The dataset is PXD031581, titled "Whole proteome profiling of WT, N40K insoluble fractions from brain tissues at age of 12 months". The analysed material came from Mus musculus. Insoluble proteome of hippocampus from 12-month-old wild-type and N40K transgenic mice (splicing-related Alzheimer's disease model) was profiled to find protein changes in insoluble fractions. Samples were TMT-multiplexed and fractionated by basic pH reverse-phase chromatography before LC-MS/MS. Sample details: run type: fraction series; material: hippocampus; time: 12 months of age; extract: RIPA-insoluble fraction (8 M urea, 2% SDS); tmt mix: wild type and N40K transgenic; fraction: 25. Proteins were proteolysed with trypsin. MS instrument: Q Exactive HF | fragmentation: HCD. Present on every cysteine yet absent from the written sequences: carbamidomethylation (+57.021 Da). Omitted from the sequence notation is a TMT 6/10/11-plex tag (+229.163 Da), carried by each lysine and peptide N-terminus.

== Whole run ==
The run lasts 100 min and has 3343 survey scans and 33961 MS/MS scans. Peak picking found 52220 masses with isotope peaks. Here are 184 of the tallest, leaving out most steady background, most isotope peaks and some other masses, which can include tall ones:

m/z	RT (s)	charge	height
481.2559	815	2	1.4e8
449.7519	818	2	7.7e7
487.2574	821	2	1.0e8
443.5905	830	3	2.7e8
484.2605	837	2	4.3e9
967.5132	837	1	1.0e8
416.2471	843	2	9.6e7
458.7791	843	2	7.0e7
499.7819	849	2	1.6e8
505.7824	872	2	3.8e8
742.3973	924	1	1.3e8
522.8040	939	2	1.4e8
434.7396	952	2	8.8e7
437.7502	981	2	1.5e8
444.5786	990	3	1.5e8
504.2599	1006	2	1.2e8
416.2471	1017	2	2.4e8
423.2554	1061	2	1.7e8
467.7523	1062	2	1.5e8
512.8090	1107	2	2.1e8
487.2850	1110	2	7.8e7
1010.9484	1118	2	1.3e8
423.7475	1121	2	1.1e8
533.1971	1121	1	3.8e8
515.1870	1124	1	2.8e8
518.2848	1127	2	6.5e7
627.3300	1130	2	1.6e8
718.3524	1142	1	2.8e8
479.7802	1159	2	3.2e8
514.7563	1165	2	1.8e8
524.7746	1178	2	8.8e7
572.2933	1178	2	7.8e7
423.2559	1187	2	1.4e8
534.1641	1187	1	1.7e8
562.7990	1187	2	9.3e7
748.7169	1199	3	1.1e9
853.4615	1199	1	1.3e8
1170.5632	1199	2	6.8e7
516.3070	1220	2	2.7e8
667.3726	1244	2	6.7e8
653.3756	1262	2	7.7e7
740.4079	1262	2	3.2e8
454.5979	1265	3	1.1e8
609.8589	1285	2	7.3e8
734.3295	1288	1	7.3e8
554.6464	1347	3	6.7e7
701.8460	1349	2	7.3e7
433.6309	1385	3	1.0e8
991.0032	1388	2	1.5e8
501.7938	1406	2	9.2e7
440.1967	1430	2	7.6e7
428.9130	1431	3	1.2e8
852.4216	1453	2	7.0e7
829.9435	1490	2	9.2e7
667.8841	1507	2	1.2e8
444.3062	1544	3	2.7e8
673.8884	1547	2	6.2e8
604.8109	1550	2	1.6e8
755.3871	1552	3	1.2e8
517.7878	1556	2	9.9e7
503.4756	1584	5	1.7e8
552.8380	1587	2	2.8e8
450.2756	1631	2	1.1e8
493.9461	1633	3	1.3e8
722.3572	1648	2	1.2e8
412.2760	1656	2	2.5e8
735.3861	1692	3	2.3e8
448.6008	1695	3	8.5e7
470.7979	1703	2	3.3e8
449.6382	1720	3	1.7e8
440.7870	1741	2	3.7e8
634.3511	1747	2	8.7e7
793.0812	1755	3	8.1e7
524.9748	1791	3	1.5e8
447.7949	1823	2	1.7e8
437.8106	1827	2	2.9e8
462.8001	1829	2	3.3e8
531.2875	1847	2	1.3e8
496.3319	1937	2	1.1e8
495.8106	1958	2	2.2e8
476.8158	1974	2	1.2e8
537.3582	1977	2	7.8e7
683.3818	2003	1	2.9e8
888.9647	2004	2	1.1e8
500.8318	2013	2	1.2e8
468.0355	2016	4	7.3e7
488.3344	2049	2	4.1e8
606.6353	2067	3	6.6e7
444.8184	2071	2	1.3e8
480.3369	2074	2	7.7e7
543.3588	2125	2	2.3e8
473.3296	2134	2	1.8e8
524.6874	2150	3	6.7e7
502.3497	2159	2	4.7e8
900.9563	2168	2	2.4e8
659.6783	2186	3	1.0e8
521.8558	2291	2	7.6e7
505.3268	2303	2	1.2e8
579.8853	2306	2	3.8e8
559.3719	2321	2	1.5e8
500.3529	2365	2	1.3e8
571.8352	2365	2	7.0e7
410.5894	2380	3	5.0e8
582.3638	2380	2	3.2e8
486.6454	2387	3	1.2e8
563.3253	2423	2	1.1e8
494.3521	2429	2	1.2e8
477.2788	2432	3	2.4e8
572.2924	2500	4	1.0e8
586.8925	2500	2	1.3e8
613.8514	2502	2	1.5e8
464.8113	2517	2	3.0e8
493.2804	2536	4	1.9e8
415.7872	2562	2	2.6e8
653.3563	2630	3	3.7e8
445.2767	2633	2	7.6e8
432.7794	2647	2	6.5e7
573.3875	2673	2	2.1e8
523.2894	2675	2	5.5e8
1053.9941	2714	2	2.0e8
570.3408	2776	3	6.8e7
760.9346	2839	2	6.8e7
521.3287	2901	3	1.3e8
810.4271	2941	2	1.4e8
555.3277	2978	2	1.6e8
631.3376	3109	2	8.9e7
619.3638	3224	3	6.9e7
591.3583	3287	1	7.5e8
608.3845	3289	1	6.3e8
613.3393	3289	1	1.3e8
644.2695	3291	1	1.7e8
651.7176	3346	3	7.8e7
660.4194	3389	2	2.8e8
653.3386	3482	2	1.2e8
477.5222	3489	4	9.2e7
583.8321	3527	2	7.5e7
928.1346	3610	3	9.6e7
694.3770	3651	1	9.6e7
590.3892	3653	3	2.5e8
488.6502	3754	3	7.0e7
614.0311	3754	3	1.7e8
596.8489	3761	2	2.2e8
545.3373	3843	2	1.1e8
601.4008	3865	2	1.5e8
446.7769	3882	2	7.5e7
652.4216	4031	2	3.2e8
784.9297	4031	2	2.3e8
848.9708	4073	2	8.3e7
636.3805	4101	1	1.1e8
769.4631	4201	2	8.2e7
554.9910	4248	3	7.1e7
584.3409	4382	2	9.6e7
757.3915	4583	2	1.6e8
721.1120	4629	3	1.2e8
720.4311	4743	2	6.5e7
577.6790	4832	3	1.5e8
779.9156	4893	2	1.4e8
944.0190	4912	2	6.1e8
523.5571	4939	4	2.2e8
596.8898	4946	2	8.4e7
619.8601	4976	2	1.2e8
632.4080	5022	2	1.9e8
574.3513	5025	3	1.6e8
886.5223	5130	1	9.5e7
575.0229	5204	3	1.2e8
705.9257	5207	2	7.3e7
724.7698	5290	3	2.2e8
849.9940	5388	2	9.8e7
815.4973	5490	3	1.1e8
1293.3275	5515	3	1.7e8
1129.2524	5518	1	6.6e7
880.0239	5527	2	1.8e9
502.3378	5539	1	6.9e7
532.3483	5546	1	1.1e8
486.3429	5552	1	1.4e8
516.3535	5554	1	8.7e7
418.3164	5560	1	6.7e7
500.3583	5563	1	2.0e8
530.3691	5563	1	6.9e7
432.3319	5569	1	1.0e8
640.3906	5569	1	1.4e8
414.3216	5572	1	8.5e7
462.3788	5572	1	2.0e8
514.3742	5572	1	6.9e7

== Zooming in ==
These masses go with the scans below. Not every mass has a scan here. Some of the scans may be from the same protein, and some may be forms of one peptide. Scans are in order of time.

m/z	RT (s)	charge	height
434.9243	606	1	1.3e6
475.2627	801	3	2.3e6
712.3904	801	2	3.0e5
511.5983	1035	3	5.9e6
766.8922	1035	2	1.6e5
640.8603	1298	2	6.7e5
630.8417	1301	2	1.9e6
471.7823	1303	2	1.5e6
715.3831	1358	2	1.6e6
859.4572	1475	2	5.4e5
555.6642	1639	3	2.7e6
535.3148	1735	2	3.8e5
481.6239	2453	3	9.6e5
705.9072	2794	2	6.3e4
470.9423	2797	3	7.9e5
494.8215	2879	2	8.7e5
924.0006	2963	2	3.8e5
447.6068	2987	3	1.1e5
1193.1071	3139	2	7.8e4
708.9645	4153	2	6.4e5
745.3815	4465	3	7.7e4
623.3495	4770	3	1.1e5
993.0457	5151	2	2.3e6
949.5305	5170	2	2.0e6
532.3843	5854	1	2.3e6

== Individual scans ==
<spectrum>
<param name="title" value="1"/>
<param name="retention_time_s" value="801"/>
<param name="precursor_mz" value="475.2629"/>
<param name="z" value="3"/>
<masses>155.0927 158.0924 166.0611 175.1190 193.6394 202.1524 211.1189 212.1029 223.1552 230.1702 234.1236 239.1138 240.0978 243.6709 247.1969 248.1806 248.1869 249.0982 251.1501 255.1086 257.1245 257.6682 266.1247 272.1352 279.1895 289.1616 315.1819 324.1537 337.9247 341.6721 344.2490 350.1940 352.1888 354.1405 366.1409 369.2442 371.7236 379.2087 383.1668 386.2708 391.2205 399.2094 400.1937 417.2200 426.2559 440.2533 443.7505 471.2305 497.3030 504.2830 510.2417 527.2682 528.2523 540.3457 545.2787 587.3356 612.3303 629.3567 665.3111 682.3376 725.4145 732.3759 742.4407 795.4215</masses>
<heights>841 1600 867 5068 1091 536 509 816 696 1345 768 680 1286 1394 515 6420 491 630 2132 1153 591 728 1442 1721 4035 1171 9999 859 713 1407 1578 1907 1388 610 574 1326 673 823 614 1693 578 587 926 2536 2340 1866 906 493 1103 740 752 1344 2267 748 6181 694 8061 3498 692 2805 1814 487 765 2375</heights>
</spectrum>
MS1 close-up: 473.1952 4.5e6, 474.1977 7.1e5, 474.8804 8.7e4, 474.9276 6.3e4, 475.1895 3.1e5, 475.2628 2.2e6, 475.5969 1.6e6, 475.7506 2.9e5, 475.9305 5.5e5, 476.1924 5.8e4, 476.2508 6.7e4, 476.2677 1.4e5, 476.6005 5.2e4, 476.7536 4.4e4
Top candidate: RQDLHQQNR, 99%
Source protein: Epithelial membrane protein 2 (Emp2, O88662)
Assigned peaks:
| m/z | ion |
|---|---|
| 158.0924 | y(1)-NH3 |
| 175.1190 | y(1) |
| 193.6394 | b(1)++ |
| 223.1552 | internal-LH-CO |
| 230.1702 | tag ion |
| 251.1501 | internal-LH |
| 257.1245 | internal-QQ |
| 257.6682 | b(2)++ |
| 266.1247 | internal-HQ |
| 272.1352 | y(2)-NH3 |
| 289.1616 | y(2) |
| 315.1819 | b(3)++ |
| 341.6721 | y(5)++ |
| 371.7236 | b(4)++ |
| 379.2087 | internal-LHQ |
| 386.2708 | b(1) |
| 399.2094 | y(3)-H2O |
| 400.1937 | y(3)-NH3 |
| 417.2200 | y(3) |
| 440.2533 | b(5)++ |
| 497.3030 | b(2)-NH3 |
| 504.2830 | b(6)++ |
| 527.2682 | y(4)-H2O |
| 528.2523 | y(4)-NH3 |
| 545.2787 | y(4) |
| 612.3303 | b(3)-NH3 |
| 629.3567 | b(3) |
| 665.3111 | y(5)-NH3 |
| 682.3376 | y(5) |
| 725.4145 | b(4)-NH3 |
| 742.4407 | b(4) |
| 795.4215 | y(6) |

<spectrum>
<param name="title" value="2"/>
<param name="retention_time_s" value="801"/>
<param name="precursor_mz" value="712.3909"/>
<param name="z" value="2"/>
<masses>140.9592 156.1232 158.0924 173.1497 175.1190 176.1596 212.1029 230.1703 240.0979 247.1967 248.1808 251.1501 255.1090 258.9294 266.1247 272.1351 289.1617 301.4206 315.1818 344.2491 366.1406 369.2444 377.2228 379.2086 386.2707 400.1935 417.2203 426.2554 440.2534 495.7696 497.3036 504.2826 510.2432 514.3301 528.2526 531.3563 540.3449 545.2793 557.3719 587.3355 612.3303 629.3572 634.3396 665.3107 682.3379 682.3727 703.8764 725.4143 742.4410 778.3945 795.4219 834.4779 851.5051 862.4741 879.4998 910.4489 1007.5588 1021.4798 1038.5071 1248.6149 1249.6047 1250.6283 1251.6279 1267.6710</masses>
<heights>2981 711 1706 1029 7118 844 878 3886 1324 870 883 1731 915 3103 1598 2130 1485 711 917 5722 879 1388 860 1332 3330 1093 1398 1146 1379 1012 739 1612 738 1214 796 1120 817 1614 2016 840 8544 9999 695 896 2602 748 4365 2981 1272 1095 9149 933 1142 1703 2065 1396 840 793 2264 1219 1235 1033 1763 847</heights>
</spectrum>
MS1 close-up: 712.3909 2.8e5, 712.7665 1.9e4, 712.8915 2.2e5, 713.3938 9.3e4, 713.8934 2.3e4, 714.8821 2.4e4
Same neutral mass as scan 1, at another charge and at about the same time. Shared peaks include that scan's b(5)++, b(6)++, y(1), y(2), y(3), y(4), y(5) and y(6).
Top candidate: RQDLHQQNR, 99%
Source protein: Epithelial membrane protein 2 (Emp2, O88662)
Assigned peaks:
| m/z | ion |
|---|---|
| 158.0924 | y(1)-NH3 |
| 175.1190 | y(1) |
| 230.1703 | tag ion |
| 251.1501 | internal-LH |
| 266.1247 | internal-HQ |
| 272.1351 | y(2)-NH3 |
| 289.1617 | y(2) |
| 379.2086 | internal-LHQ |
| 386.2707 | b(1) |
| 400.1935 | y(3)-NH3 |
| 417.2203 | y(3) |
| 440.2534 | b(5)++ |
| 495.7696 | b(6)-NH3++ |
| 497.3036 | b(2)-NH3 |
| 504.2826 | b(6)++ |
| 514.3301 | b(2) |
| 528.2526 | y(4)-NH3 |
| 545.2793 | y(4) |
| 612.3303 | b(3)-NH3 |
| 629.3572 | b(3) |
| 665.3107 | y(5)-NH3 |
| 682.3379 | y(5) |
| 703.8764 | p-NH3++ |
| 725.4143 | b(4)-NH3 |
| 742.4410 | b(4) |
| 778.3945 | y(6)-NH3 |
| 795.4219 | y(6) |
| 851.5051 | a(5) |
| 862.4741 | b(5)-NH3 |
| 879.4998 | b(5) |
| 910.4489 | y(7) |
| 1007.5588 | b(6) |
| 1021.4798 | y(8)-NH3 |
| 1038.5071 | y(8) |

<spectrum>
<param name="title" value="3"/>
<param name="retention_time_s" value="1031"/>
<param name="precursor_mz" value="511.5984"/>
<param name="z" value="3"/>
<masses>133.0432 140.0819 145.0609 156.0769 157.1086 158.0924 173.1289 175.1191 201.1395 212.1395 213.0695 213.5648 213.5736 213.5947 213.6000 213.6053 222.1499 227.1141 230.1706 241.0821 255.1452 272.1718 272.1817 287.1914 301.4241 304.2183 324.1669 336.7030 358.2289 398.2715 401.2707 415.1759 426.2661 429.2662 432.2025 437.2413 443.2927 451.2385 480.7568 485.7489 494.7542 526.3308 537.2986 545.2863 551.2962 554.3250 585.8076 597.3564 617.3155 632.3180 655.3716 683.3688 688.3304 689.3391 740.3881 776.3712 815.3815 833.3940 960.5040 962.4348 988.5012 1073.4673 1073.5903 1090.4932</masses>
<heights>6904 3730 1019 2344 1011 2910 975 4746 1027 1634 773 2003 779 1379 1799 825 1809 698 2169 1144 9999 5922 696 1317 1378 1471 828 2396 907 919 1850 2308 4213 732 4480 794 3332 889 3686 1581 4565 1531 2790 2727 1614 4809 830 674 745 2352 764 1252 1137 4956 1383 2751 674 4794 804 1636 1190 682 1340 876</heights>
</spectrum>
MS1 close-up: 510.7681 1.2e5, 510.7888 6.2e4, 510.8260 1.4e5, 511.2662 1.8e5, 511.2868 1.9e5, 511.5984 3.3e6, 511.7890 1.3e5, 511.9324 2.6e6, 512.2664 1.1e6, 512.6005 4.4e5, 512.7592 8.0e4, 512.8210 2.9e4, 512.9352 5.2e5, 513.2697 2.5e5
Top candidate: GRQEGSGSLCPR, 99%
Source protein: Junctional cadherin 5-associated protein (Jcad, Q5DTX6)
Assigned peaks:
| m/z | ion |
|---|---|
| 133.0432 | immonium C(cam) |
| 145.0609 | internal-GS |
| 157.1086 | y(1)-H2O |
| 158.0924 | y(1)-NH3 |
| 175.1191 | y(1) |
| 222.1499 | b(2)++ |
| 230.1706 | tag ion |
| 255.1452 | y(2)-NH3 |
| 272.1718 | y(2) |
| 287.1914 | b(1) |
| 415.1759 | y(3)-NH3 |
| 426.2661 | b(2)-NH3 |
| 432.2025 | y(3) |
| 443.2927 | b(2) |
| 451.2385 | b(7)++ |
| 485.7489 | b(8)-H2O++ |
| 494.7542 | b(8)++ |
| 545.2863 | y(4) |
| 551.2962 | b(9)++ |
| 554.3250 | b(3)-NH3 |
| 632.3180 | y(5) |
| 683.3688 | b(4)-NH3 |
| 689.3391 | y(6) |
| 740.3881 | b(5)-NH3 |
| 776.3712 | y(7) |
| 815.3815 | y(8)-H2O |
| 833.3940 | y(8) |
| 960.5040 | a(8) |
| 962.4348 | y(9) |
| 988.5012 | b(8) |
| 1073.4673 | y(10)-NH3 |
| 1090.4932 | y(10) |

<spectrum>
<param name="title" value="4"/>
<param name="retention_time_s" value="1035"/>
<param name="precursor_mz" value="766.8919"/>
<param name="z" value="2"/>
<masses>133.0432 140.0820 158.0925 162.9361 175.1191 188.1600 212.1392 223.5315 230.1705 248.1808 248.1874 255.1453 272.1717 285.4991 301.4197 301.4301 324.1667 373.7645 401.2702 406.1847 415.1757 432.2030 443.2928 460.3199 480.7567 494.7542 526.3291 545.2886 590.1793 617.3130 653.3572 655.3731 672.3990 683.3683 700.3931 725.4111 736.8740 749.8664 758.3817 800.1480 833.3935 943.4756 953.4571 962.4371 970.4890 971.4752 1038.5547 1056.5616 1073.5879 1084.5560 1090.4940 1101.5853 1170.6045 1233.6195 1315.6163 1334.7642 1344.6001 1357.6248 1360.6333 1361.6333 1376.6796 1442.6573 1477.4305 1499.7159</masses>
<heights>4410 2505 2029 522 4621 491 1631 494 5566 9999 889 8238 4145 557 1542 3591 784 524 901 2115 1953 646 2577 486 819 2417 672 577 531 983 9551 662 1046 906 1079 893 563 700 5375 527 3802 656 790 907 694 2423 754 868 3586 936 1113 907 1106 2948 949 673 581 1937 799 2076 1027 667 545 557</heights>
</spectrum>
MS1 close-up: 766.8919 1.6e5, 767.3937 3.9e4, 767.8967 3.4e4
The same neutral mass as scan 3, in a different charge state and at about the same time. Recurring here: that scan's b(8)++, y(1), y(2), y(3), y(4), y(8), y(9) and y(10).
Top candidate: GRQEGSGSLCPR, 99%
Source protein: Junctional cadherin 5-associated protein (Jcad, Q5DTX6)
Assigned peaks:
| m/z | ion |
|---|---|
| 133.0432 | immonium C(cam) |
| 158.0925 | y(1)-NH3 |
| 175.1191 | y(1) |
| 230.1705 | tag ion |
| 255.1453 | y(2)-NH3 |
| 272.1717 | y(2) |
| 415.1757 | y(3)-NH3 |
| 432.2030 | y(3) |
| 443.2928 | b(2) |
| 494.7542 | b(8)++ |
| 545.2886 | y(4) |
| 672.3990 | a(4) |
| 683.3683 | b(4)-NH3 |
| 700.3931 | b(4) |
| 758.3817 | p-NH3++ |
| 833.3935 | y(8) |
| 962.4371 | y(9) |
| 970.4890 | b(8)-H2O |
| 971.4752 | b(8)-NH3 |
| 1073.5879 | a(9) |
| 1084.5560 | b(9)-NH3 |
| 1090.4940 | y(10) |
| 1101.5853 | b(9) |

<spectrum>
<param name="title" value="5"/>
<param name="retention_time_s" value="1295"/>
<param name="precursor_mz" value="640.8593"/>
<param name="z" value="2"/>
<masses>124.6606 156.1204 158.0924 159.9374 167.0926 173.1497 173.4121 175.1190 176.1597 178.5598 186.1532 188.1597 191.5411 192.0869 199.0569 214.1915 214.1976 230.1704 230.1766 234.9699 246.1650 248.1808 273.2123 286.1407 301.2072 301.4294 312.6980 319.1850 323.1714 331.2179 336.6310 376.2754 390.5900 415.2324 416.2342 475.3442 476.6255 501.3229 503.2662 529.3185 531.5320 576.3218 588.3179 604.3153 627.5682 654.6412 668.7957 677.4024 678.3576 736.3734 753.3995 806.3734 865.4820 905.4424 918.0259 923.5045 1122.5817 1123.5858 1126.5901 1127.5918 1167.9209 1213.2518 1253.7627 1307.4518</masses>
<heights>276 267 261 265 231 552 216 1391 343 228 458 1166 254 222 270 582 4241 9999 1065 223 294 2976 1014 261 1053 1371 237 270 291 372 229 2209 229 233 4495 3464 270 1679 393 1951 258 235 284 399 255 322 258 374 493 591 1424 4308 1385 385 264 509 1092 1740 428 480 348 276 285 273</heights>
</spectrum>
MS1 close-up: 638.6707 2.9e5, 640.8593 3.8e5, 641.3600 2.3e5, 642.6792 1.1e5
Top candidate: ADSTSDVK, 99%
Source protein: Probable ribonuclease ZC3H12C (Zc3h12c, Q5DTV4)
Assigned peaks:
| m/z | ion |
|---|---|
| 230.1704 | tag ion |
| 273.2123 | a(1) |
| 301.2072 | b(1) |
| 376.2754 | y(1) |
| 416.2342 | b(2) |
| 475.3442 | y(2) |
| 503.2662 | b(3) |
| 576.3218 | a(4) |
| 604.3153 | b(4) |
| 677.4024 | y(4) |
| 806.3734 | b(6) |
| 865.4820 | y(6) |
| 905.4424 | b(7) |

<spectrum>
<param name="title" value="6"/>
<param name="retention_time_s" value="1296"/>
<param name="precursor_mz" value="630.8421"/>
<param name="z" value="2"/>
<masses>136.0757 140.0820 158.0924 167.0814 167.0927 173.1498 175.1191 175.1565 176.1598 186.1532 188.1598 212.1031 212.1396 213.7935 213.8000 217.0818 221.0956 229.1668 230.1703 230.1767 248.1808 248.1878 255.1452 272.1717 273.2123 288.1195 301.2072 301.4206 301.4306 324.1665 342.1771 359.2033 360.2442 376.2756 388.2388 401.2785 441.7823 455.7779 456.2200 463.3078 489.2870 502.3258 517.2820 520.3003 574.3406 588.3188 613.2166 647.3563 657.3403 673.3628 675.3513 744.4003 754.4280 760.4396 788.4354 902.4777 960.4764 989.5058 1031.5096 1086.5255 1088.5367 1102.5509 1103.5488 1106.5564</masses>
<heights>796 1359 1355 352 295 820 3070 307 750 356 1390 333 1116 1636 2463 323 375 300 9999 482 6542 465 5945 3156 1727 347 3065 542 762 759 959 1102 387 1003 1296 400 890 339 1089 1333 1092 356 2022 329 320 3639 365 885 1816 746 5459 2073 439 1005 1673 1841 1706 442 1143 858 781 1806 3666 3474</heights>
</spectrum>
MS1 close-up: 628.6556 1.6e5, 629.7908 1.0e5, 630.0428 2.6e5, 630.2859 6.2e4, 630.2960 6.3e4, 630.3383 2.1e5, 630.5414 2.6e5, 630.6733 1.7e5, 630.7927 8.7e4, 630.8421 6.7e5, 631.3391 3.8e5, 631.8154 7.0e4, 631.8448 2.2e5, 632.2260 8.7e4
Top candidate: ASEASLNSPR, 99%
Source protein: Teneurin-1 (Tenm1, Q9WTS4)
Assigned peaks:
| m/z | ion |
|---|---|
| 158.0924 | y(1)-NH3 |
| 175.1191 | y(1) |
| 217.0818 | internal-SE |
| 230.1703 | tag ion |
| 255.1452 | y(2)-NH3 |
| 272.1717 | y(2) |
| 273.2123 | a(1) |
| 288.1195 | internal-SEA |
| 301.2072 | b(1) |
| 342.1771 | y(3)-NH3 |
| 359.2033 | y(3) |
| 360.2442 | a(2) |
| 388.2388 | b(2) |
| 456.2200 | y(4)-NH3 |
| 489.2870 | a(3) |
| 517.2820 | b(3) |
| 588.3188 | b(4) |
| 647.3563 | a(5) |
| 657.3403 | b(5)-H2O |
| 673.3628 | y(6) |
| 675.3513 | b(5) |
| 744.4003 | y(7) |
| 760.4396 | a(6) |
| 788.4354 | b(6) |
| 902.4777 | b(7) |
| 960.4764 | y(9) |
| 989.5058 | b(8) |

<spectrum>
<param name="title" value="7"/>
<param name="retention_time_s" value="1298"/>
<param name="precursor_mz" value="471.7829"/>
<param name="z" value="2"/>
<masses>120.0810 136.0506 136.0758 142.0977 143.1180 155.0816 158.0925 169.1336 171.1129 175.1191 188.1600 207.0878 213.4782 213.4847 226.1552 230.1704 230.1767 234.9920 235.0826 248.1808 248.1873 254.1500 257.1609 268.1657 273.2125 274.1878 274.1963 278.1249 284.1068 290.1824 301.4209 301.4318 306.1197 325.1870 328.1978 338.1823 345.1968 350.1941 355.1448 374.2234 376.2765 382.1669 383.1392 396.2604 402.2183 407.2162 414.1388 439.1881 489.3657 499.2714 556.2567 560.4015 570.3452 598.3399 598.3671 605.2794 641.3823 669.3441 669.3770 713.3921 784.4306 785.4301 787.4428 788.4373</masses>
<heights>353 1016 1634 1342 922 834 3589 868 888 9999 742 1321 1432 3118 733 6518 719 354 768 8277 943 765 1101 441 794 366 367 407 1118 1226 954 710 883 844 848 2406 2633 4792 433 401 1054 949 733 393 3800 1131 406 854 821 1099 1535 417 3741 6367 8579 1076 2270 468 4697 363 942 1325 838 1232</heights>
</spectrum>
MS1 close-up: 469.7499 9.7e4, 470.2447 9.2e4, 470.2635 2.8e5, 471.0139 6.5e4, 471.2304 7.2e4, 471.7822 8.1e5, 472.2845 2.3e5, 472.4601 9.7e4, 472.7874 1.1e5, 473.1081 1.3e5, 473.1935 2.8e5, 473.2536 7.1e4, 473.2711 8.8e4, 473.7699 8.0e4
Top candidate: DGPVAVR, 99%
Source protein: MKIAA0225 protein (Nup205, Q6ZQG1)
Assigned peaks:
| m/z | ion |
|---|---|
| 158.0925 | y(1)-NH3 |
| 175.1191 | y(1) |
| 230.1704 | tag ion |
| 254.1500 | internal-GPV |
| 257.1609 | y(2)-NH3 |
| 268.1657 | internal-PVA |
| 274.1878 | y(2) |
| 325.1870 | internal-GPVA |
| 328.1978 | y(3)-NH3 |
| 345.1968 | b(1) |
| 374.2234 | a(2) |
| 402.2183 | b(2) |
| 499.2714 | b(3) |
| 570.3452 | a(4) |
| 598.3399 | b(4) |
| 598.3671 | y(6) |
| 641.3823 | a(5) |
| 669.3770 | b(5) |

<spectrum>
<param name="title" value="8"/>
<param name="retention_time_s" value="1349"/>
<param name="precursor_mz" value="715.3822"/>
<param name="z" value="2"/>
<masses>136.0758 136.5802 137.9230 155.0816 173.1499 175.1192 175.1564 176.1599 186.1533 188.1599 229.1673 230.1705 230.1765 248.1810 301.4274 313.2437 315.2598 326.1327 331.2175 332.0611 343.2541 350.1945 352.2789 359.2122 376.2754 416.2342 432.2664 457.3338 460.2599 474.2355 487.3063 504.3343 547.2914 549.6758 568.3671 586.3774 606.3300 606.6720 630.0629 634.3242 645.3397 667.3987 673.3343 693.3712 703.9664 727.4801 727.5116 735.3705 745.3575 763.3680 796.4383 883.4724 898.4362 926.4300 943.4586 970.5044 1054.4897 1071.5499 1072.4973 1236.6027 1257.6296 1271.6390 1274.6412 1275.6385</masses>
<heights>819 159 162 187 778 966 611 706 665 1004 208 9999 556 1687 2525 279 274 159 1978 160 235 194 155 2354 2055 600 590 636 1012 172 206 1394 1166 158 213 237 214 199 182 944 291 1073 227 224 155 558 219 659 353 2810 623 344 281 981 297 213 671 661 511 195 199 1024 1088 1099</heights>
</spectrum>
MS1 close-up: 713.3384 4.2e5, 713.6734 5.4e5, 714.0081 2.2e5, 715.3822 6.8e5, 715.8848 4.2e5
Top candidate: ETSSEYQK, 99%
Source protein: Histamine N-methyltransferase (Hnmt, Q91VF2)
Assigned peaks:
| m/z | ion |
|---|---|
| 136.0758 | immonium Y |
| 230.1705 | tag ion |
| 331.2175 | a(1) |
| 359.2122 | b(1) |
| 376.2754 | y(1) |
| 432.2664 | a(2) |
| 460.2599 | b(2) |
| 487.3063 | y(2)-NH3 |
| 504.3343 | y(2) |
| 547.2914 | b(3) |
| 606.3300 | a(4) |
| 634.3242 | b(4) |
| 667.3987 | y(3) |
| 735.3705 | a(5) |
| 745.3575 | b(5)-H2O |
| 763.3680 | b(5) |
| 796.4383 | y(4) |
| 883.4724 | y(5) |
| 898.4362 | a(6) |
| 926.4300 | b(6) |
| 970.5044 | y(6) |
| 1054.4897 | b(7) |
| 1071.5499 | y(7) |

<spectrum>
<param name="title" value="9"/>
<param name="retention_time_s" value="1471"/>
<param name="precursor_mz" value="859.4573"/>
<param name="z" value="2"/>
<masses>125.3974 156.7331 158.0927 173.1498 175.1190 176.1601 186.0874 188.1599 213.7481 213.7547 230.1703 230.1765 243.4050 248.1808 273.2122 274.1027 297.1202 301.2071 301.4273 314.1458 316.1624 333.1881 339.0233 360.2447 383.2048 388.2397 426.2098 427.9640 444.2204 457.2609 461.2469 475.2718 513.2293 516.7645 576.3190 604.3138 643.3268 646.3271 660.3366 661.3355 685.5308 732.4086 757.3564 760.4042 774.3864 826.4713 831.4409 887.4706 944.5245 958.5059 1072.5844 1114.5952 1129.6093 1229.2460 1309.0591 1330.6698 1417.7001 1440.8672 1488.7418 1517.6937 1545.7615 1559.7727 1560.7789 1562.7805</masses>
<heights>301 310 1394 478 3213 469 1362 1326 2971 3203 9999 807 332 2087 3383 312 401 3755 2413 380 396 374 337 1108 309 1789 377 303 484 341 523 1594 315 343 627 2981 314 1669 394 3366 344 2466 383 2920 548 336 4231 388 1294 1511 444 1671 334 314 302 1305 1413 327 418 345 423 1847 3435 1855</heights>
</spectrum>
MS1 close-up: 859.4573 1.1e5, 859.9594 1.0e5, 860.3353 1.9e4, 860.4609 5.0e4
Top candidate: ASSEGVAIQGQQGTR, 99%
Source protein: MKIAA0225 protein (Nup205, Q6ZQG1)
Assigned peaks:
| m/z | ion |
|---|---|
| 158.0927 | y(1)-NH3 |
| 175.1190 | y(1) |
| 186.0874 | internal-QG |
| 230.1703 | tag ion |
| 273.2122 | a(1) |
| 274.1027 | internal-SEG |
| 301.2071 | b(1) |
| 314.1458 | internal-QGQ |
| 316.1624 | y(3)-NH3 |
| 333.1881 | y(3) |
| 360.2447 | a(2) |
| 388.2397 | b(2) |
| 444.2204 | y(4)-NH3 |
| 457.2609 | b(3)-H2O |
| 461.2469 | y(4) |
| 475.2718 | b(3) |
| 576.3190 | a(4) |
| 604.3138 | b(4) |
| 643.3268 | b(5)-H2O |
| 646.3271 | y(6) |
| 661.3355 | b(5) |
| 732.4086 | a(6) |
| 757.3564 | y(7)-NH3 |
| 760.4042 | b(6) |
| 774.3864 | y(7) |
| 831.4409 | b(7) |
| 887.4706 | y(8) |
| 944.5245 | b(8) |
| 958.5059 | y(9) |
| 1072.5844 | b(9) |
| 1114.5952 | y(11) |
| 1129.6093 | b(10) |
| 1330.6698 | y(13) |
| 1417.7001 | y(14) |

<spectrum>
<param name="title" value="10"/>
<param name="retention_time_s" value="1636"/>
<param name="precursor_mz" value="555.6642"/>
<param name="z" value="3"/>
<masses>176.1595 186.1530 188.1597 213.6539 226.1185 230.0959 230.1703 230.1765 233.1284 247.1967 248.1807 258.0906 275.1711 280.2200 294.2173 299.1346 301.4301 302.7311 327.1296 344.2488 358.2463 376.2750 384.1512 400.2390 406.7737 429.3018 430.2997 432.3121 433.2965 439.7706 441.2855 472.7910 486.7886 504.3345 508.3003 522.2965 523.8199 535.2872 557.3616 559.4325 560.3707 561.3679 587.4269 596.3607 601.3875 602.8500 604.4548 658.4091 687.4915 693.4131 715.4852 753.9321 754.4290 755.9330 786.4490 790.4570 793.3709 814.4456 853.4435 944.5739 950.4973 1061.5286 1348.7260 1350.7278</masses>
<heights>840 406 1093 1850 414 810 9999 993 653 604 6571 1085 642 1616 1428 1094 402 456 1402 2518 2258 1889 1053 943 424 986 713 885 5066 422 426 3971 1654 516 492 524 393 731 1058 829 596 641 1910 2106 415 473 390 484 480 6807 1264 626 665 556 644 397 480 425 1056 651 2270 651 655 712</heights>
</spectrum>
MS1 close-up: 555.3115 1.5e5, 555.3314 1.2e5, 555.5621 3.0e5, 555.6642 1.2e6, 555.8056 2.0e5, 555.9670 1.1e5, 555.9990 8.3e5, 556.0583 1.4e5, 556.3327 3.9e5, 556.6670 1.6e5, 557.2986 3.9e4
Top candidate: KQPCPYGK, 99%
Source protein: Probable ribonuclease ZC3H12C (Zc3h12c, Q5DTV4) (or a close relative)
Assigned peaks:
| m/z | ion |
|---|---|
| 230.1703 | tag ion |
| 294.2173 | b(1)++ |
| 358.2463 | b(2)++ |
| 376.2750 | y(1) |
| 406.7737 | b(3)++ |
| 433.2965 | y(2) |
| 486.7886 | b(4)++ |
| 559.4325 | a(1) |
| 587.4269 | b(1) |
| 596.3607 | y(3) |
| 687.4915 | a(2) |
| 693.4131 | y(4) |
| 715.4852 | b(2) |
| 853.4435 | y(5) |
| 950.4973 | y(6) |
| 1061.5286 | y(7)-NH3 |

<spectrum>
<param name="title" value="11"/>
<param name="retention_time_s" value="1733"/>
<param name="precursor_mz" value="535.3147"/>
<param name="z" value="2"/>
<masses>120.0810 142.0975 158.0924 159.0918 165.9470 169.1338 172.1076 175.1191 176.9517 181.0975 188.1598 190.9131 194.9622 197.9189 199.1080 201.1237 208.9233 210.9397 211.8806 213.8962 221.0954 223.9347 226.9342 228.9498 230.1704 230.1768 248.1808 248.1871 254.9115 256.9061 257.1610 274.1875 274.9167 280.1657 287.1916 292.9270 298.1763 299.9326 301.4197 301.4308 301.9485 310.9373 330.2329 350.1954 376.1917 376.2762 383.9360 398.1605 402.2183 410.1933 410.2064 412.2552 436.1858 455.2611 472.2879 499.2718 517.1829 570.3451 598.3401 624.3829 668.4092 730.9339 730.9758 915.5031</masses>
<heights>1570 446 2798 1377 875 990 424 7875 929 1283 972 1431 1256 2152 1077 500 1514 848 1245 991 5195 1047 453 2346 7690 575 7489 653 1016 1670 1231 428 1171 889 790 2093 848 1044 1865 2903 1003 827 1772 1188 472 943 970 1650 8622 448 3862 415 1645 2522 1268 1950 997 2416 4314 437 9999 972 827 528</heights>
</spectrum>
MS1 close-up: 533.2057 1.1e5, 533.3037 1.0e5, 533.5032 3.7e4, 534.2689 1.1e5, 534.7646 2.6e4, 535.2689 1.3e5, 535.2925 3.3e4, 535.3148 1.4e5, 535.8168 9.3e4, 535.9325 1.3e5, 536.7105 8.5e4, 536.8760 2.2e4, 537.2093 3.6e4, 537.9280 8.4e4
Top candidate: GDPVPTVR, 98%
Source protein: Roundabout homolog 1 (Robo1, O89026)
Assigned peaks:
| m/z | ion |
|---|---|
| 158.0924 | y(1)-NH3 |
| 175.1191 | y(1) |
| 230.1704 | tag ion |
| 257.1610 | y(2)-NH3 |
| 274.1875 | y(2) |
| 280.1657 | internal-VPT-H2O |
| 287.1916 | b(1) |
| 298.1763 | internal-VPT |
| 402.2183 | b(2) |
| 455.2611 | y(4)-NH3 |
| 472.2879 | y(4) |
| 499.2718 | b(3) |
| 570.3451 | a(4) |
| 598.3401 | b(4) |
| 668.4092 | y(6) |

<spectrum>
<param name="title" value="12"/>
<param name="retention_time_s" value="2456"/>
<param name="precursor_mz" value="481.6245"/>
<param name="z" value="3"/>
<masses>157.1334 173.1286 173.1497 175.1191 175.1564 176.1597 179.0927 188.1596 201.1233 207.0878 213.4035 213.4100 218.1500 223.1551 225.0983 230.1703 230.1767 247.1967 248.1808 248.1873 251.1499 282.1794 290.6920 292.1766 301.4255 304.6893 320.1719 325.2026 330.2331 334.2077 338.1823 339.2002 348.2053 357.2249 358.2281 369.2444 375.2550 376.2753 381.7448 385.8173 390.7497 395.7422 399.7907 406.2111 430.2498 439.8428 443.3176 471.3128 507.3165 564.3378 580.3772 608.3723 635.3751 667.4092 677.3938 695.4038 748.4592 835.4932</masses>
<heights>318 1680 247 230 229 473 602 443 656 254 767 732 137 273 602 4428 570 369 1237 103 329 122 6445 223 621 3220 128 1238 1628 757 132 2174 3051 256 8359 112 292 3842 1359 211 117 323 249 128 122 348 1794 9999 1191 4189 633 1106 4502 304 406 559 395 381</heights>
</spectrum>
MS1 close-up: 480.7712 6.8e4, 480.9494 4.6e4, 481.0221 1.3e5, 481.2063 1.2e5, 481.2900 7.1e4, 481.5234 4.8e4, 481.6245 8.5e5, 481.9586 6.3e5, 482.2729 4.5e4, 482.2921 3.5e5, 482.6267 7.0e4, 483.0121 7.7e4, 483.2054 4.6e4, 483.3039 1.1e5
Top candidate: QLHSLAGMK, 99%
Source protein: Zinc finger protein 512 (Znf512, Q69Z99)
Assigned peaks:
| m/z | ion |
|---|---|
| 173.1286 | internal-SL-CO |
| 201.1233 | internal-SL |
| 207.0878 | internal-HS-H2O |
| 223.1551 | internal-LH-CO |
| 225.0983 | internal-HS |
| 230.1703 | tag ion |
| 251.1499 | internal-LH |
| 304.6893 | b(3)++ |
| 320.1719 | internal-LHS-H2O |
| 330.2331 | a(1) |
| 338.1823 | internal-LHS |
| 339.2002 | b(4)-H2O++ |
| 348.2053 | b(4)++ |
| 358.2281 | b(1) |
| 376.2753 | y(1) |
| 395.7422 | b(5)-H2O++ |
| 443.3176 | a(2) |
| 471.3128 | b(2) |
| 507.3165 | y(2) |
| 564.3378 | y(3) |
| 580.3772 | a(3) |
| 608.3723 | b(3) |
| 635.3751 | y(4) |
| 667.4092 | a(4) |
| 677.3938 | b(4)-H2O |
| 695.4038 | b(4) |
| 748.4592 | y(5) |
| 835.4932 | y(6) |

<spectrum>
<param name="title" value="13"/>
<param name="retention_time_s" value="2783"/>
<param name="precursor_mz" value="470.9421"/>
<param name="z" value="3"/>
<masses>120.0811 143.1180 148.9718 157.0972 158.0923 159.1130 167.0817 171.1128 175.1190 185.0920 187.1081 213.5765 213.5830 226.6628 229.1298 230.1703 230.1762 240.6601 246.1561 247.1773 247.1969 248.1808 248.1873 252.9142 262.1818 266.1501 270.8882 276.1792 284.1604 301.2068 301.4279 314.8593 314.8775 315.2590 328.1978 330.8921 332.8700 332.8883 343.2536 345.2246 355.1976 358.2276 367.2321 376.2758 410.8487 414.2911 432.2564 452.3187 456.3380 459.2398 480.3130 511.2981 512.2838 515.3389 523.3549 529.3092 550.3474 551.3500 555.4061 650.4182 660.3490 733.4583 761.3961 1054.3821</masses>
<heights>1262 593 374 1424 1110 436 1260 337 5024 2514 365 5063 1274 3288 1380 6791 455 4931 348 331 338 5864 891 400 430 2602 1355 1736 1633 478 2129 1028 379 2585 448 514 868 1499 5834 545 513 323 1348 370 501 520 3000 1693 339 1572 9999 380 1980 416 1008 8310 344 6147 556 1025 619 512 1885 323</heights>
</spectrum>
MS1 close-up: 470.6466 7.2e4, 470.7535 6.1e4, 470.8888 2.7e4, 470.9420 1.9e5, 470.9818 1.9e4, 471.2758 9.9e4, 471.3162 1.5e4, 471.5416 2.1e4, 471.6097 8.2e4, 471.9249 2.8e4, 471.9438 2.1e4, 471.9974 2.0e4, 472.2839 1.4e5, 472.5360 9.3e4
Top candidate: LHAVTMPSVAR, 99%
Source protein: Teneurin-2 (Tenm2, Q9WTS5)
Assigned peaks:
| m/z | ion |
|---|---|
| 143.1180 | internal-AV-CO |
| 157.0972 | internal-PS-CO |
| 158.0923 | y(1)-NH3 |
| 159.1130 | internal-SV-CO |
| 167.0817 | internal-PS-H2O |
| 171.1128 | internal-AV |
| 175.1190 | y(1) |
| 185.0920 | internal-PS |
| 187.1081 | internal-SV |
| 229.1298 | y(2)-NH3 |
| 230.1703 | tag ion |
| 240.6601 | b(2)++ |
| 246.1561 | y(2) |
| 266.1501 | internal-PSV-H2O |
| 276.1792 | b(3)++ |
| 284.1604 | internal-PSV |
| 315.2590 | a(1) |
| 328.1978 | y(3)-NH3 |
| 343.2536 | b(1) |
| 345.2246 | y(3) |
| 355.1976 | internal-PSVA |
| 367.2321 | b(5)-H2O++ |
| 432.2564 | y(4) |
| 452.3187 | a(2) |
| 480.3130 | b(2) |
| 511.2981 | y(5)-H2O |
| 512.2838 | y(5)-NH3 |
| 523.3549 | a(3) |
| 529.3092 | y(5) |
| 551.3500 | b(3) |
| 650.4182 | b(4) |
| 660.3490 | y(6) |
| 733.4583 | b(5)-H2O |
| 761.3961 | y(7) |

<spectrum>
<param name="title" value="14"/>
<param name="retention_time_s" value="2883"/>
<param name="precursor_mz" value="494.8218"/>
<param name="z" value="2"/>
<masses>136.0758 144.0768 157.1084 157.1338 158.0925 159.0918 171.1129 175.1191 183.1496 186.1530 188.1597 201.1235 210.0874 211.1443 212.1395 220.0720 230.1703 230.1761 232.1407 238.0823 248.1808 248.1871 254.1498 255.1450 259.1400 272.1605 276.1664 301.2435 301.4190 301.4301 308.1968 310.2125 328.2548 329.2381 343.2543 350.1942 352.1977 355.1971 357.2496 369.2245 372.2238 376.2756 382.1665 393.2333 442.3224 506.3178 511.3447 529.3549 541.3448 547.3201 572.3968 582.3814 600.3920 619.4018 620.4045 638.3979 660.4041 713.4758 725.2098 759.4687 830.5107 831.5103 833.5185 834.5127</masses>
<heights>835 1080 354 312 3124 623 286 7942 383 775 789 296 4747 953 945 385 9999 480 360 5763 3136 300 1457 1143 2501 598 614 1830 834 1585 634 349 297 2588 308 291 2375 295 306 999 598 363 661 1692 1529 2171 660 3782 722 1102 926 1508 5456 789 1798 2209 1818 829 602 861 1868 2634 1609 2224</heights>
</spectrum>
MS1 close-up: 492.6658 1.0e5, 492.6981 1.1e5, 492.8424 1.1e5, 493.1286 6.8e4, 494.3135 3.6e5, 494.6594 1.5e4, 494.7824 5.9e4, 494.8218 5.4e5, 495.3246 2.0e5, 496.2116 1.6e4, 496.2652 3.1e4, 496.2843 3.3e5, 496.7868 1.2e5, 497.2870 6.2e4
Top candidate: VLSAITR, 99%
Source protein: Peroxisomal ATPase PEX6 (Pex6, Q99LC9)
Assigned peaks:
| m/z | ion |
|---|---|
| 157.1084 | y(1)-H2O |
| 158.0925 | y(1)-NH3 |
| 175.1191 | y(1) |
| 230.1703 | tag ion |
| 254.1498 | internal-LSA-H2O |
| 259.1400 | y(2)-NH3 |
| 272.1605 | internal-LSA |
| 276.1664 | y(2) |
| 301.2435 | a(1) |
| 329.2381 | b(1) |
| 372.2238 | y(3)-NH3 |
| 442.3224 | b(2) |
| 511.3447 | b(3)-H2O |
| 529.3549 | b(3) |
| 547.3201 | y(5) |
| 572.3968 | a(4) |
| 582.3814 | b(4)-H2O |
| 600.3920 | b(4) |
| 660.4041 | y(6) |
| 713.4758 | b(5) |

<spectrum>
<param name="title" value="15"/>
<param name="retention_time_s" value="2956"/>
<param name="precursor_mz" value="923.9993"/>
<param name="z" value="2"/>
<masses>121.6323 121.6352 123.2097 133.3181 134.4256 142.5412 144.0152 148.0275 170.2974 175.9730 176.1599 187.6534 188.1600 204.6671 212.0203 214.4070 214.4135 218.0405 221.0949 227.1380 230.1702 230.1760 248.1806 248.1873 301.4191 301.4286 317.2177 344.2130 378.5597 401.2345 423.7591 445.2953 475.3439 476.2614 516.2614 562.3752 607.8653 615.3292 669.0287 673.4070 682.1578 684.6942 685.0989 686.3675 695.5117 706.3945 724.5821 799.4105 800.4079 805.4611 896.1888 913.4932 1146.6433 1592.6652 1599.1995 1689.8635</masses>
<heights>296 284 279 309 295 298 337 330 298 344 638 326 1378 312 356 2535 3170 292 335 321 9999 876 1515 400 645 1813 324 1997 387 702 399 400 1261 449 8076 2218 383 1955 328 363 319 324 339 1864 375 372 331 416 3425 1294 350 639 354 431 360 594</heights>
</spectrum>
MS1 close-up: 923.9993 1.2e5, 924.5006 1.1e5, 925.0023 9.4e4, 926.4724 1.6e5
Top candidate: NGDVANLENESKV, 99%
Source protein: G protein-activated inward rectifier potassium channel 2 (Kcnj6, P48542)
Assigned peaks:
| m/z | ion |
|---|---|
| 230.1702 | tag ion |
| 344.2130 | b(1) |
| 401.2345 | b(2) |
| 445.2953 | internal-SK |
| 475.3439 | y(2) |
| 516.2614 | b(3) |
| 562.3752 | y(3) |
| 615.3292 | b(4) |
| 673.4070 | y(4)-H2O |
| 686.3675 | b(5) |
| 800.4079 | b(6) |
| 805.4611 | y(5) |
| 913.4932 | b(7) |

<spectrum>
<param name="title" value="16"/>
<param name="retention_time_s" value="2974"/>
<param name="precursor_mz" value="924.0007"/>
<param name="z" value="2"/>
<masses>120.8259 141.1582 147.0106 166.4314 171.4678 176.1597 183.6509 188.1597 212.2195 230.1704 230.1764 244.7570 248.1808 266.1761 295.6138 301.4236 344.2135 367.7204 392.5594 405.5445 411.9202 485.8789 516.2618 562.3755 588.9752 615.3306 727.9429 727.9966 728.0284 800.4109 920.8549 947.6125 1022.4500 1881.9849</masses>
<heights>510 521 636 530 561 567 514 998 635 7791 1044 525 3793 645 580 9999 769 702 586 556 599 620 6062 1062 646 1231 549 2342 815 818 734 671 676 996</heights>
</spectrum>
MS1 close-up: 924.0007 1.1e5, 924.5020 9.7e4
The same precursor as scan 15 and at about the same time. Shared peaks include that scan's b(1), b(3), b(4), b(6) and y(3).
Top candidate: NGDVANLENESKV, 90%
Source protein: G protein-activated inward rectifier potassium channel 2 (Kcnj6, P48542)
Assigned peaks:
| m/z | ion |
|---|---|
| 230.1704 | tag ion |
| 344.2135 | b(1) |
| 516.2618 | b(3) |
| 562.3755 | y(3) |
| 615.3306 | b(4) |
| 800.4109 | b(6) |

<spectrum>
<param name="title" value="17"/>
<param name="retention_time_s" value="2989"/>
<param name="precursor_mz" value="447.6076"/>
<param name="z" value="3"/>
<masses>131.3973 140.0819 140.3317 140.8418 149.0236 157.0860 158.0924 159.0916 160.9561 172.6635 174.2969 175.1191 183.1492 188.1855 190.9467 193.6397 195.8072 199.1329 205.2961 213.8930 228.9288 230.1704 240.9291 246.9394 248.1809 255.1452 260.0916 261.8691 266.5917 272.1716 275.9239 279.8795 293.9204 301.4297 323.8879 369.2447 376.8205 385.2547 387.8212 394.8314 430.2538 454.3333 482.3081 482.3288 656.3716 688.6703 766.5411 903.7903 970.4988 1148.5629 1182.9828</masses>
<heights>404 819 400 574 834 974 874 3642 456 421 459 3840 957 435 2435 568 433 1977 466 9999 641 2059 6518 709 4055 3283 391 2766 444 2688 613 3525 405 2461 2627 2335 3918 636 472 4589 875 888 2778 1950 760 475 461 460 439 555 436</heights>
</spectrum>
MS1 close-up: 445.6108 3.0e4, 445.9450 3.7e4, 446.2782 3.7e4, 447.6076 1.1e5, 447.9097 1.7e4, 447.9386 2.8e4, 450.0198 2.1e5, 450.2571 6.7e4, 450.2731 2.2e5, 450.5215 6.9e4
Top candidate: RLWSSPLPR, 90%
Source protein: CUB and Sushi multiple domains 2 (Csmd2, V9GX34)
Assigned peaks:
| m/z | ion |
|---|---|
| 158.0924 | y(1)-NH3 |
| 159.0916 | immonium W |
| 175.1191 | y(1) |
| 193.6397 | b(1)++ |
| 230.1704 | tag ion |
| 255.1452 | y(2)-NH3 |
| 272.1716 | y(2) |
| 385.2547 | y(3) |
| 430.2538 | b(5)++ |
| 482.3081 | y(4) |
| 482.3288 | b(2)-NH3 |
| 656.3716 | y(6) |

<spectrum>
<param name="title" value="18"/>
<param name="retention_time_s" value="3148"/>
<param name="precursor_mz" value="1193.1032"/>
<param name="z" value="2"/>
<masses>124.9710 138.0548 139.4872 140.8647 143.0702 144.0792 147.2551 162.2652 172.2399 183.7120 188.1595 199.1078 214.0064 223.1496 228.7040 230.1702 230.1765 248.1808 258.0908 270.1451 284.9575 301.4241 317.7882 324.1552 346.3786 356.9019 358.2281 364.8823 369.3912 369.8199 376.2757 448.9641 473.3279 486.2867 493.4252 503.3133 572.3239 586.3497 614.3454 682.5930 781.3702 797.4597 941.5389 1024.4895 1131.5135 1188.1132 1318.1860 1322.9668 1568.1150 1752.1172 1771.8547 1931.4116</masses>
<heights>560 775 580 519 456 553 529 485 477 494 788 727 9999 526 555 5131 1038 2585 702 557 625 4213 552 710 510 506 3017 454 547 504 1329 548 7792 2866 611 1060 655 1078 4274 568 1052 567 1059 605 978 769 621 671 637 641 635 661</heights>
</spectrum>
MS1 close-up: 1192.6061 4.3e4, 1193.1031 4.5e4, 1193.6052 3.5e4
Top candidate: QQQPCMEPPESQLEPK selected as M+1, 70% or QQQPCMEPPESQ[Deamidated]LEPK, 10%
Source protein: Zinc finger protein 512 (Znf512, Q69Z99), if the peptide is right
Assigned peaks for the first candidate:
| m/z | ion |
|---|---|
| 230.1702 | tag ion |
| 324.1552 | internal-EPP |
| 358.2281 | b(1) |
| 376.2757 | y(1) |
| 473.3279 | y(2) |
| 486.2867 | b(2) |
| 586.3497 | a(3) |
| 614.3454 | b(3) |
| 1131.5135 | b(7) |

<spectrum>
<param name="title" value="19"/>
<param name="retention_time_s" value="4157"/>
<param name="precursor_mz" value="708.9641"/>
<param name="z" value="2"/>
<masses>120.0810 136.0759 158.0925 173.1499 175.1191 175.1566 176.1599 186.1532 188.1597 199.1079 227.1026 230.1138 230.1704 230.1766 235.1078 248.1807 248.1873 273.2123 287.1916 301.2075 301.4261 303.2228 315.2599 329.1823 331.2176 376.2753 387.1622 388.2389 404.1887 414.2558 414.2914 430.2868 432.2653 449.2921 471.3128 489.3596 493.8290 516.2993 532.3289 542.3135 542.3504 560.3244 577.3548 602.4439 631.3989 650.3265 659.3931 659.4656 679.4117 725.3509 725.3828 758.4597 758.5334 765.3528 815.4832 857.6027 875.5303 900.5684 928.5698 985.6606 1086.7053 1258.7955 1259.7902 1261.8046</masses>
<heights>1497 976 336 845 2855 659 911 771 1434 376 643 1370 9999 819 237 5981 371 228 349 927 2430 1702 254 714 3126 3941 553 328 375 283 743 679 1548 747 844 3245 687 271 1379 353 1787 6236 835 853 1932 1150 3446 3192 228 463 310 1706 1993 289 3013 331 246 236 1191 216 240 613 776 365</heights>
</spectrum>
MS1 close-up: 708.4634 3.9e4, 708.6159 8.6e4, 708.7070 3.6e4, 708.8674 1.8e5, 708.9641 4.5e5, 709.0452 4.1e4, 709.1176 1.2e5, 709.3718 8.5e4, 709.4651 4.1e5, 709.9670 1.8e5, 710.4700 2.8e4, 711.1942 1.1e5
Top candidate: TTVNLAVLK, 55%
Source protein: Glutamate receptor (Q8C0E4), if the peptide is right
Assigned peaks:
| m/z | ion |
|---|---|
| 230.1704 | tag ion |
| 303.2228 | a(1) |
| 331.2176 | b(1) |
| 376.2753 | y(1) |
| 414.2558 | b(2)-H2O |
| 432.2653 | b(2) |
| 489.3596 | y(2) |
| 659.4656 | y(4) |
| 758.4597 | b(5) |
| 900.5684 | a(7) |
| 928.5698 | b(7) |
| 985.6606 | y(7) |
| 1086.7053 | y(8) |

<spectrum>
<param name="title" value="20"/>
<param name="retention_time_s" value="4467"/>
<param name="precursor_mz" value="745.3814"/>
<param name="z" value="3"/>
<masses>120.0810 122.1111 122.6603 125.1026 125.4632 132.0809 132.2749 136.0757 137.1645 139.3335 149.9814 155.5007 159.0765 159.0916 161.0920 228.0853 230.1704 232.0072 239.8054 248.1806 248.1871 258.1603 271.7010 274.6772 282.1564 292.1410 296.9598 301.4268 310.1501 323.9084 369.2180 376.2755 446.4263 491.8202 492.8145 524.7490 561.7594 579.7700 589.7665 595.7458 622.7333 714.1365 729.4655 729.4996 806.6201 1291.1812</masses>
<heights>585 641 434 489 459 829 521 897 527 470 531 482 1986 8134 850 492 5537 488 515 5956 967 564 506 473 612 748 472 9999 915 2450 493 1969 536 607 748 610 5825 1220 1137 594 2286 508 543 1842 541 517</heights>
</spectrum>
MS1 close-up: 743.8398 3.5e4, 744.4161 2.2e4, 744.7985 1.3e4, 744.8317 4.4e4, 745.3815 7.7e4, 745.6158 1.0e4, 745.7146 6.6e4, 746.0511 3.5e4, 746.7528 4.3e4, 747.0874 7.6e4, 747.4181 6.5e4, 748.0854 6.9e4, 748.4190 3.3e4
Top candidate: unidentified

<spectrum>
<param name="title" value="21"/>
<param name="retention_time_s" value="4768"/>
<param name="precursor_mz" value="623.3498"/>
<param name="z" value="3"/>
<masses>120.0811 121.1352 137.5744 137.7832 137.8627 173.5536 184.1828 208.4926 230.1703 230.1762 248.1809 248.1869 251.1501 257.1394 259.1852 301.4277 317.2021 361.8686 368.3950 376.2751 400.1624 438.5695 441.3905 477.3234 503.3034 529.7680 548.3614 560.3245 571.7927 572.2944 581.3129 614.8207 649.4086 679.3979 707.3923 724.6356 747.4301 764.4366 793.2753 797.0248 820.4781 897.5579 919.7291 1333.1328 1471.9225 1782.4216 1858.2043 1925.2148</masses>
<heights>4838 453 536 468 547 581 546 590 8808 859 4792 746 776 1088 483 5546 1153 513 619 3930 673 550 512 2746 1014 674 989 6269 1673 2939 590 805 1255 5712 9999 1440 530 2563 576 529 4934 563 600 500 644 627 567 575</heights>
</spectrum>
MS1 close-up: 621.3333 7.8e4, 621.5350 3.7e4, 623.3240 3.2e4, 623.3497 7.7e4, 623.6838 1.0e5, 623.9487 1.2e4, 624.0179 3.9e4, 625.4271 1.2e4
Top candidate: SVSGFLHFDTATK, 99%
Source protein: MKIAA0225 protein (Nup205, Q6ZQG1)
Assigned peaks:
| m/z | ion |
|---|---|
| 120.0811 | immonium F |
| 230.1703 | tag ion |
| 251.1501 | internal-LH |
| 317.2021 | b(1) |
| 376.2751 | y(1) |
| 400.1624 | internal-HFD |
| 477.3234 | y(2) |
| 503.3034 | b(3) |
| 548.3614 | y(3) |
| 560.3245 | b(4) |
| 649.4086 | y(4) |
| 679.3979 | a(5) |
| 707.3923 | b(5) |
| 764.4366 | y(5) |
| 820.4781 | b(6) |

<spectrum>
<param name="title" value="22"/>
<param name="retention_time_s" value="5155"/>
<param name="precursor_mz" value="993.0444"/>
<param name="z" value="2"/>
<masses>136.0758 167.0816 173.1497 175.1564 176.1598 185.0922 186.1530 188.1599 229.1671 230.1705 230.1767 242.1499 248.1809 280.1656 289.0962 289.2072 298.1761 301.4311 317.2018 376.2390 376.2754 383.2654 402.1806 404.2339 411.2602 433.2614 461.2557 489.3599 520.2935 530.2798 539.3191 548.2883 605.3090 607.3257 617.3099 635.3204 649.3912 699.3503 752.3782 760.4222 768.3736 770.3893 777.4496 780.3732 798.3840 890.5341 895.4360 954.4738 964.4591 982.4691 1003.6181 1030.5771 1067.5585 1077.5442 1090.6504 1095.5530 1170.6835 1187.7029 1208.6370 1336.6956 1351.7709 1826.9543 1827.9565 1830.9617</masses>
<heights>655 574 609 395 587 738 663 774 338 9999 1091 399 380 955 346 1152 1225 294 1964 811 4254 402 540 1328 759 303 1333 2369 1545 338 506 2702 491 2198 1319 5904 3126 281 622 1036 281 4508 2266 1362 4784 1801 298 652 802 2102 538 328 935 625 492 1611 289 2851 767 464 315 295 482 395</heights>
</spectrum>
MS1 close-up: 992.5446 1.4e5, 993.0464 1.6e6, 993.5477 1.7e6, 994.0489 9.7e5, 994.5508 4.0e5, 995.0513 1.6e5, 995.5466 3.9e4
Top candidate: SSGSSYPSLLQCLK, 99%
Source protein: Trypsin (P00761, Sus scrofa), a common contaminant
Assigned peaks:
| m/z | ion |
|---|---|
| 136.0758 | immonium Y |
| 167.0816 | internal-PS-H2O |
| 185.0922 | internal-PS |
| 230.1705 | tag ion |
| 242.1499 | internal-LQ |
| 280.1656 | internal-PSL-H2O |
| 289.0962 | internal-QC |
| 289.2072 | a(1) |
| 298.1761 | internal-PSL |
| 317.2018 | b(1) |
| 376.2390 | a(2) |
| 376.2754 | y(1) |
| 402.1806 | internal-LQC |
| 404.2339 | b(2) |
| 411.2602 | internal-PSLL |
| 433.2614 | a(3) |
| 461.2557 | b(3) |
| 489.3599 | y(2) |
| 520.2935 | a(4) |
| 530.2798 | b(4)-H2O |
| 539.3191 | internal-PSLLQ |
| 548.2883 | b(4) |
| 607.3257 | a(5) |
| 617.3099 | b(5)-H2O |
| 635.3204 | b(5) |
| 649.3912 | y(3) |
| 699.3503 | internal-PSLLQC |
| 760.4222 | y(4)-NH3 |
| 770.3893 | a(6) |
| 777.4496 | y(4) |
| 780.3732 | b(6)-H2O |
| 798.3840 | b(6) |
| 890.5341 | y(5) |
| 895.4360 | b(7) |
| 954.4738 | a(8) |
| 964.4591 | b(8)-H2O |
| 982.4691 | b(8) |
| 1003.6181 | y(6) |
| 1067.5585 | a(9) |
| 1077.5442 | b(9)-H2O |
| 1090.6504 | y(7) |
| 1095.5530 | b(9) |
| 1170.6835 | y(8)-NH3 |
| 1187.7029 | y(8) |
| 1208.6370 | b(10) |
| 1336.6956 | b(11) |

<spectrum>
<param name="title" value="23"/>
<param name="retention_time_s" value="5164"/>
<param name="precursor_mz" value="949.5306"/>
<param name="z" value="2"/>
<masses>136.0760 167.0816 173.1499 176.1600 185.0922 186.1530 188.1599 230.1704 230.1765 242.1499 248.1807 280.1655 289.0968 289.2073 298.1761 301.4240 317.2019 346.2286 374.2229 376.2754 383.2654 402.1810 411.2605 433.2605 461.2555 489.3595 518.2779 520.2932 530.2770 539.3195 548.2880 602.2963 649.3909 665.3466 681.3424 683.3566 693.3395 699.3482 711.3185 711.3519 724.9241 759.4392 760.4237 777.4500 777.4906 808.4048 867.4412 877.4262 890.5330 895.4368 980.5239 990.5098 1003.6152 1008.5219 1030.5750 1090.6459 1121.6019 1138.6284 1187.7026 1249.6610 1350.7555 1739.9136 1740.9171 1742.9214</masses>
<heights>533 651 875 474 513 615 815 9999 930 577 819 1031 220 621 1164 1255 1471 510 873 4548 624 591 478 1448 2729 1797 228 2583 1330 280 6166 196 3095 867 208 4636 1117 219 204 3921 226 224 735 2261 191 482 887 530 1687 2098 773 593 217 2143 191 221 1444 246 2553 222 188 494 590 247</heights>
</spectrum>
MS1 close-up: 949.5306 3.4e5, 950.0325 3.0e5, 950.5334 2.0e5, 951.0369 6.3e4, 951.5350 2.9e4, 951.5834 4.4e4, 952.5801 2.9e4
Relative to scan 22, this peptide measures about 87.03 Da lighter. Recurring here: that scan's y(1), y(2), y(3), y(4), y(5), y(6), y(7) and y(8). Shifted by that mass: that scan's b(3) to 374.2229 (b(2) here), b(4) to 461.2555 (b(3) here), b(5) to 548.2880 (b(4) here), b(6) to 711.3519 (b(5) here), b(7) to 808.4048 (b(6) here).
Top candidate: SGSSYPSLLQCLK, 99%
Source protein: Trypsin (P00761, Sus scrofa), a common contaminant
Assigned peaks:
| m/z | ion |
|---|---|
| 136.0760 | immonium Y |
| 167.0816 | internal-PS-H2O |
| 185.0922 | internal-PS |
| 230.1704 | tag ion |
| 242.1499 | internal-LQ |
| 280.1655 | internal-PSL-H2O |
| 289.0968 | internal-QC |
| 289.2073 | a(1) |
| 298.1761 | internal-PSL |
| 317.2019 | b(1) |
| 346.2286 | a(2) |
| 374.2229 | b(2) |
| 376.2754 | y(1) |
| 402.1810 | internal-LQC |
| 411.2605 | internal-PSLL |
| 433.2605 | a(3) |
| 461.2555 | b(3) |
| 489.3595 | y(2) |
| 520.2932 | a(4) |
| 530.2770 | b(4)-H2O |
| 539.3195 | internal-PSLLQ |
| 548.2880 | b(4) |
| 649.3909 | y(3) |
| 683.3566 | a(5) |
| 693.3395 | b(5)-H2O |
| 699.3482 | internal-PSLLQC |
| 711.3519 | b(5) |
| 759.4392 | y(4)-H2O |
| 760.4237 | y(4)-NH3 |
| 777.4500 | y(4) |
| 808.4048 | b(6) |
| 867.4412 | a(7) |
| 877.4262 | b(7)-H2O |
| 890.5330 | y(5) |
| 895.4368 | b(7) |
| 980.5239 | a(8) |
| 990.5098 | b(8)-H2O |
| 1003.6152 | y(6) |
| 1008.5219 | b(8) |
| 1090.6459 | y(7) |
| 1121.6019 | b(9) |
| 1187.7026 | y(8) |
| 1249.6610 | b(10) |
| 1350.7555 | y(9) |

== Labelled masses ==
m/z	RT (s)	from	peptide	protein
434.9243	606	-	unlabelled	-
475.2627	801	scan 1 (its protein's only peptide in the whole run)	RQDLHQQNR	Emp2 (rests on one peptide)
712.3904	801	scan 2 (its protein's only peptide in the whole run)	RQDLHQQNR	Emp2 (rests on one peptide)
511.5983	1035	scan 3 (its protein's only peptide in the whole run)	GRQEGSGSLCPR	Jcad (rests on one peptide)
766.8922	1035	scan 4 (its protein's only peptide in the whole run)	GRQEGSGSLCPR	Jcad (rests on one peptide)
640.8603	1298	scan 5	ADSTSDVK	Zc3h12c
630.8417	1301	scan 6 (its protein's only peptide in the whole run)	ASEASLNSPR	Tenm1 (rests on one peptide)
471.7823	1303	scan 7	DGPVAVR	Nup205
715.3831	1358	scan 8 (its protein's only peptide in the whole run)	ETSSEYQK	Hnmt (rests on one peptide)
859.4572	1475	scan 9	ASSEGVAIQGQQGTR	Nup205
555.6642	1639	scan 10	KQPCPYGK	Zc3h12c (or a close relative)
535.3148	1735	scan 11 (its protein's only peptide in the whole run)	GDPVPTVR	Robo1 (rests on one peptide)
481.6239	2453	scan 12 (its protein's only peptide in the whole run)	QLHSLAGMK	Znf512 (rests on one peptide)
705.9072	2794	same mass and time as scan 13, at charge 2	LHAVTMPSVAR	Tenm2
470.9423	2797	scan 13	LHAVTMPSVAR	Tenm2
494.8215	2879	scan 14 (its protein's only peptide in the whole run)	VLSAITR	Pex6 (rests on one peptide)
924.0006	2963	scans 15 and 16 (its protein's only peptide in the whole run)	NGDVANLENESKV	Kcnj6 (rests on one peptide)
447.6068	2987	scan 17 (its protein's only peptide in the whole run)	RLWSSPLPR	Csmd2 (rests on one peptide)
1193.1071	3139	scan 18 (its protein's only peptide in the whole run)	QQQPCMEPPESQLEPK selected as M+1 (uncertain)	Znf512, if the peptide is right (rests on one peptide)
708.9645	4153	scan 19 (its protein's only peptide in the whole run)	TTVNLAVLK (uncertain)	Glutamate receptor (Q8C0E4), if the peptide is right (rests on one peptide)
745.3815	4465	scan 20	unlabelled	-
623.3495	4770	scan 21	SVSGFLHFDTATK	Nup205
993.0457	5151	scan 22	SSGSSYPSLLQCLK	Trypsin (P00761) of Sus scrofa, a contaminant
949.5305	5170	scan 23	SGSSYPSLLQCLK	Trypsin (P00761) of Sus scrofa, a contaminant
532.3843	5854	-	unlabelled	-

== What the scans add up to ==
- Scans 5 and 10: 2 peptides of Probable ribonuclease ZC3H12C (Zc3h12c, Q5DTV4). These scans cover residues 414-421 and 477-484 of its 884 residues. 1 of the peptides could also come from a close relative.
- Scans 7, 9 and 21: 3 peptides of MKIAA0225 protein (Nup205, Q6ZQG1). These scans cover residues 129-143, 1107-1113 and 1224-1236 of its 2067 residues.
- Scans 22 and 23: 2 peptides of Trypsin (P00761, Sus scrofa), a common contaminant. These scans cover residues 134-147 of its 231 residues.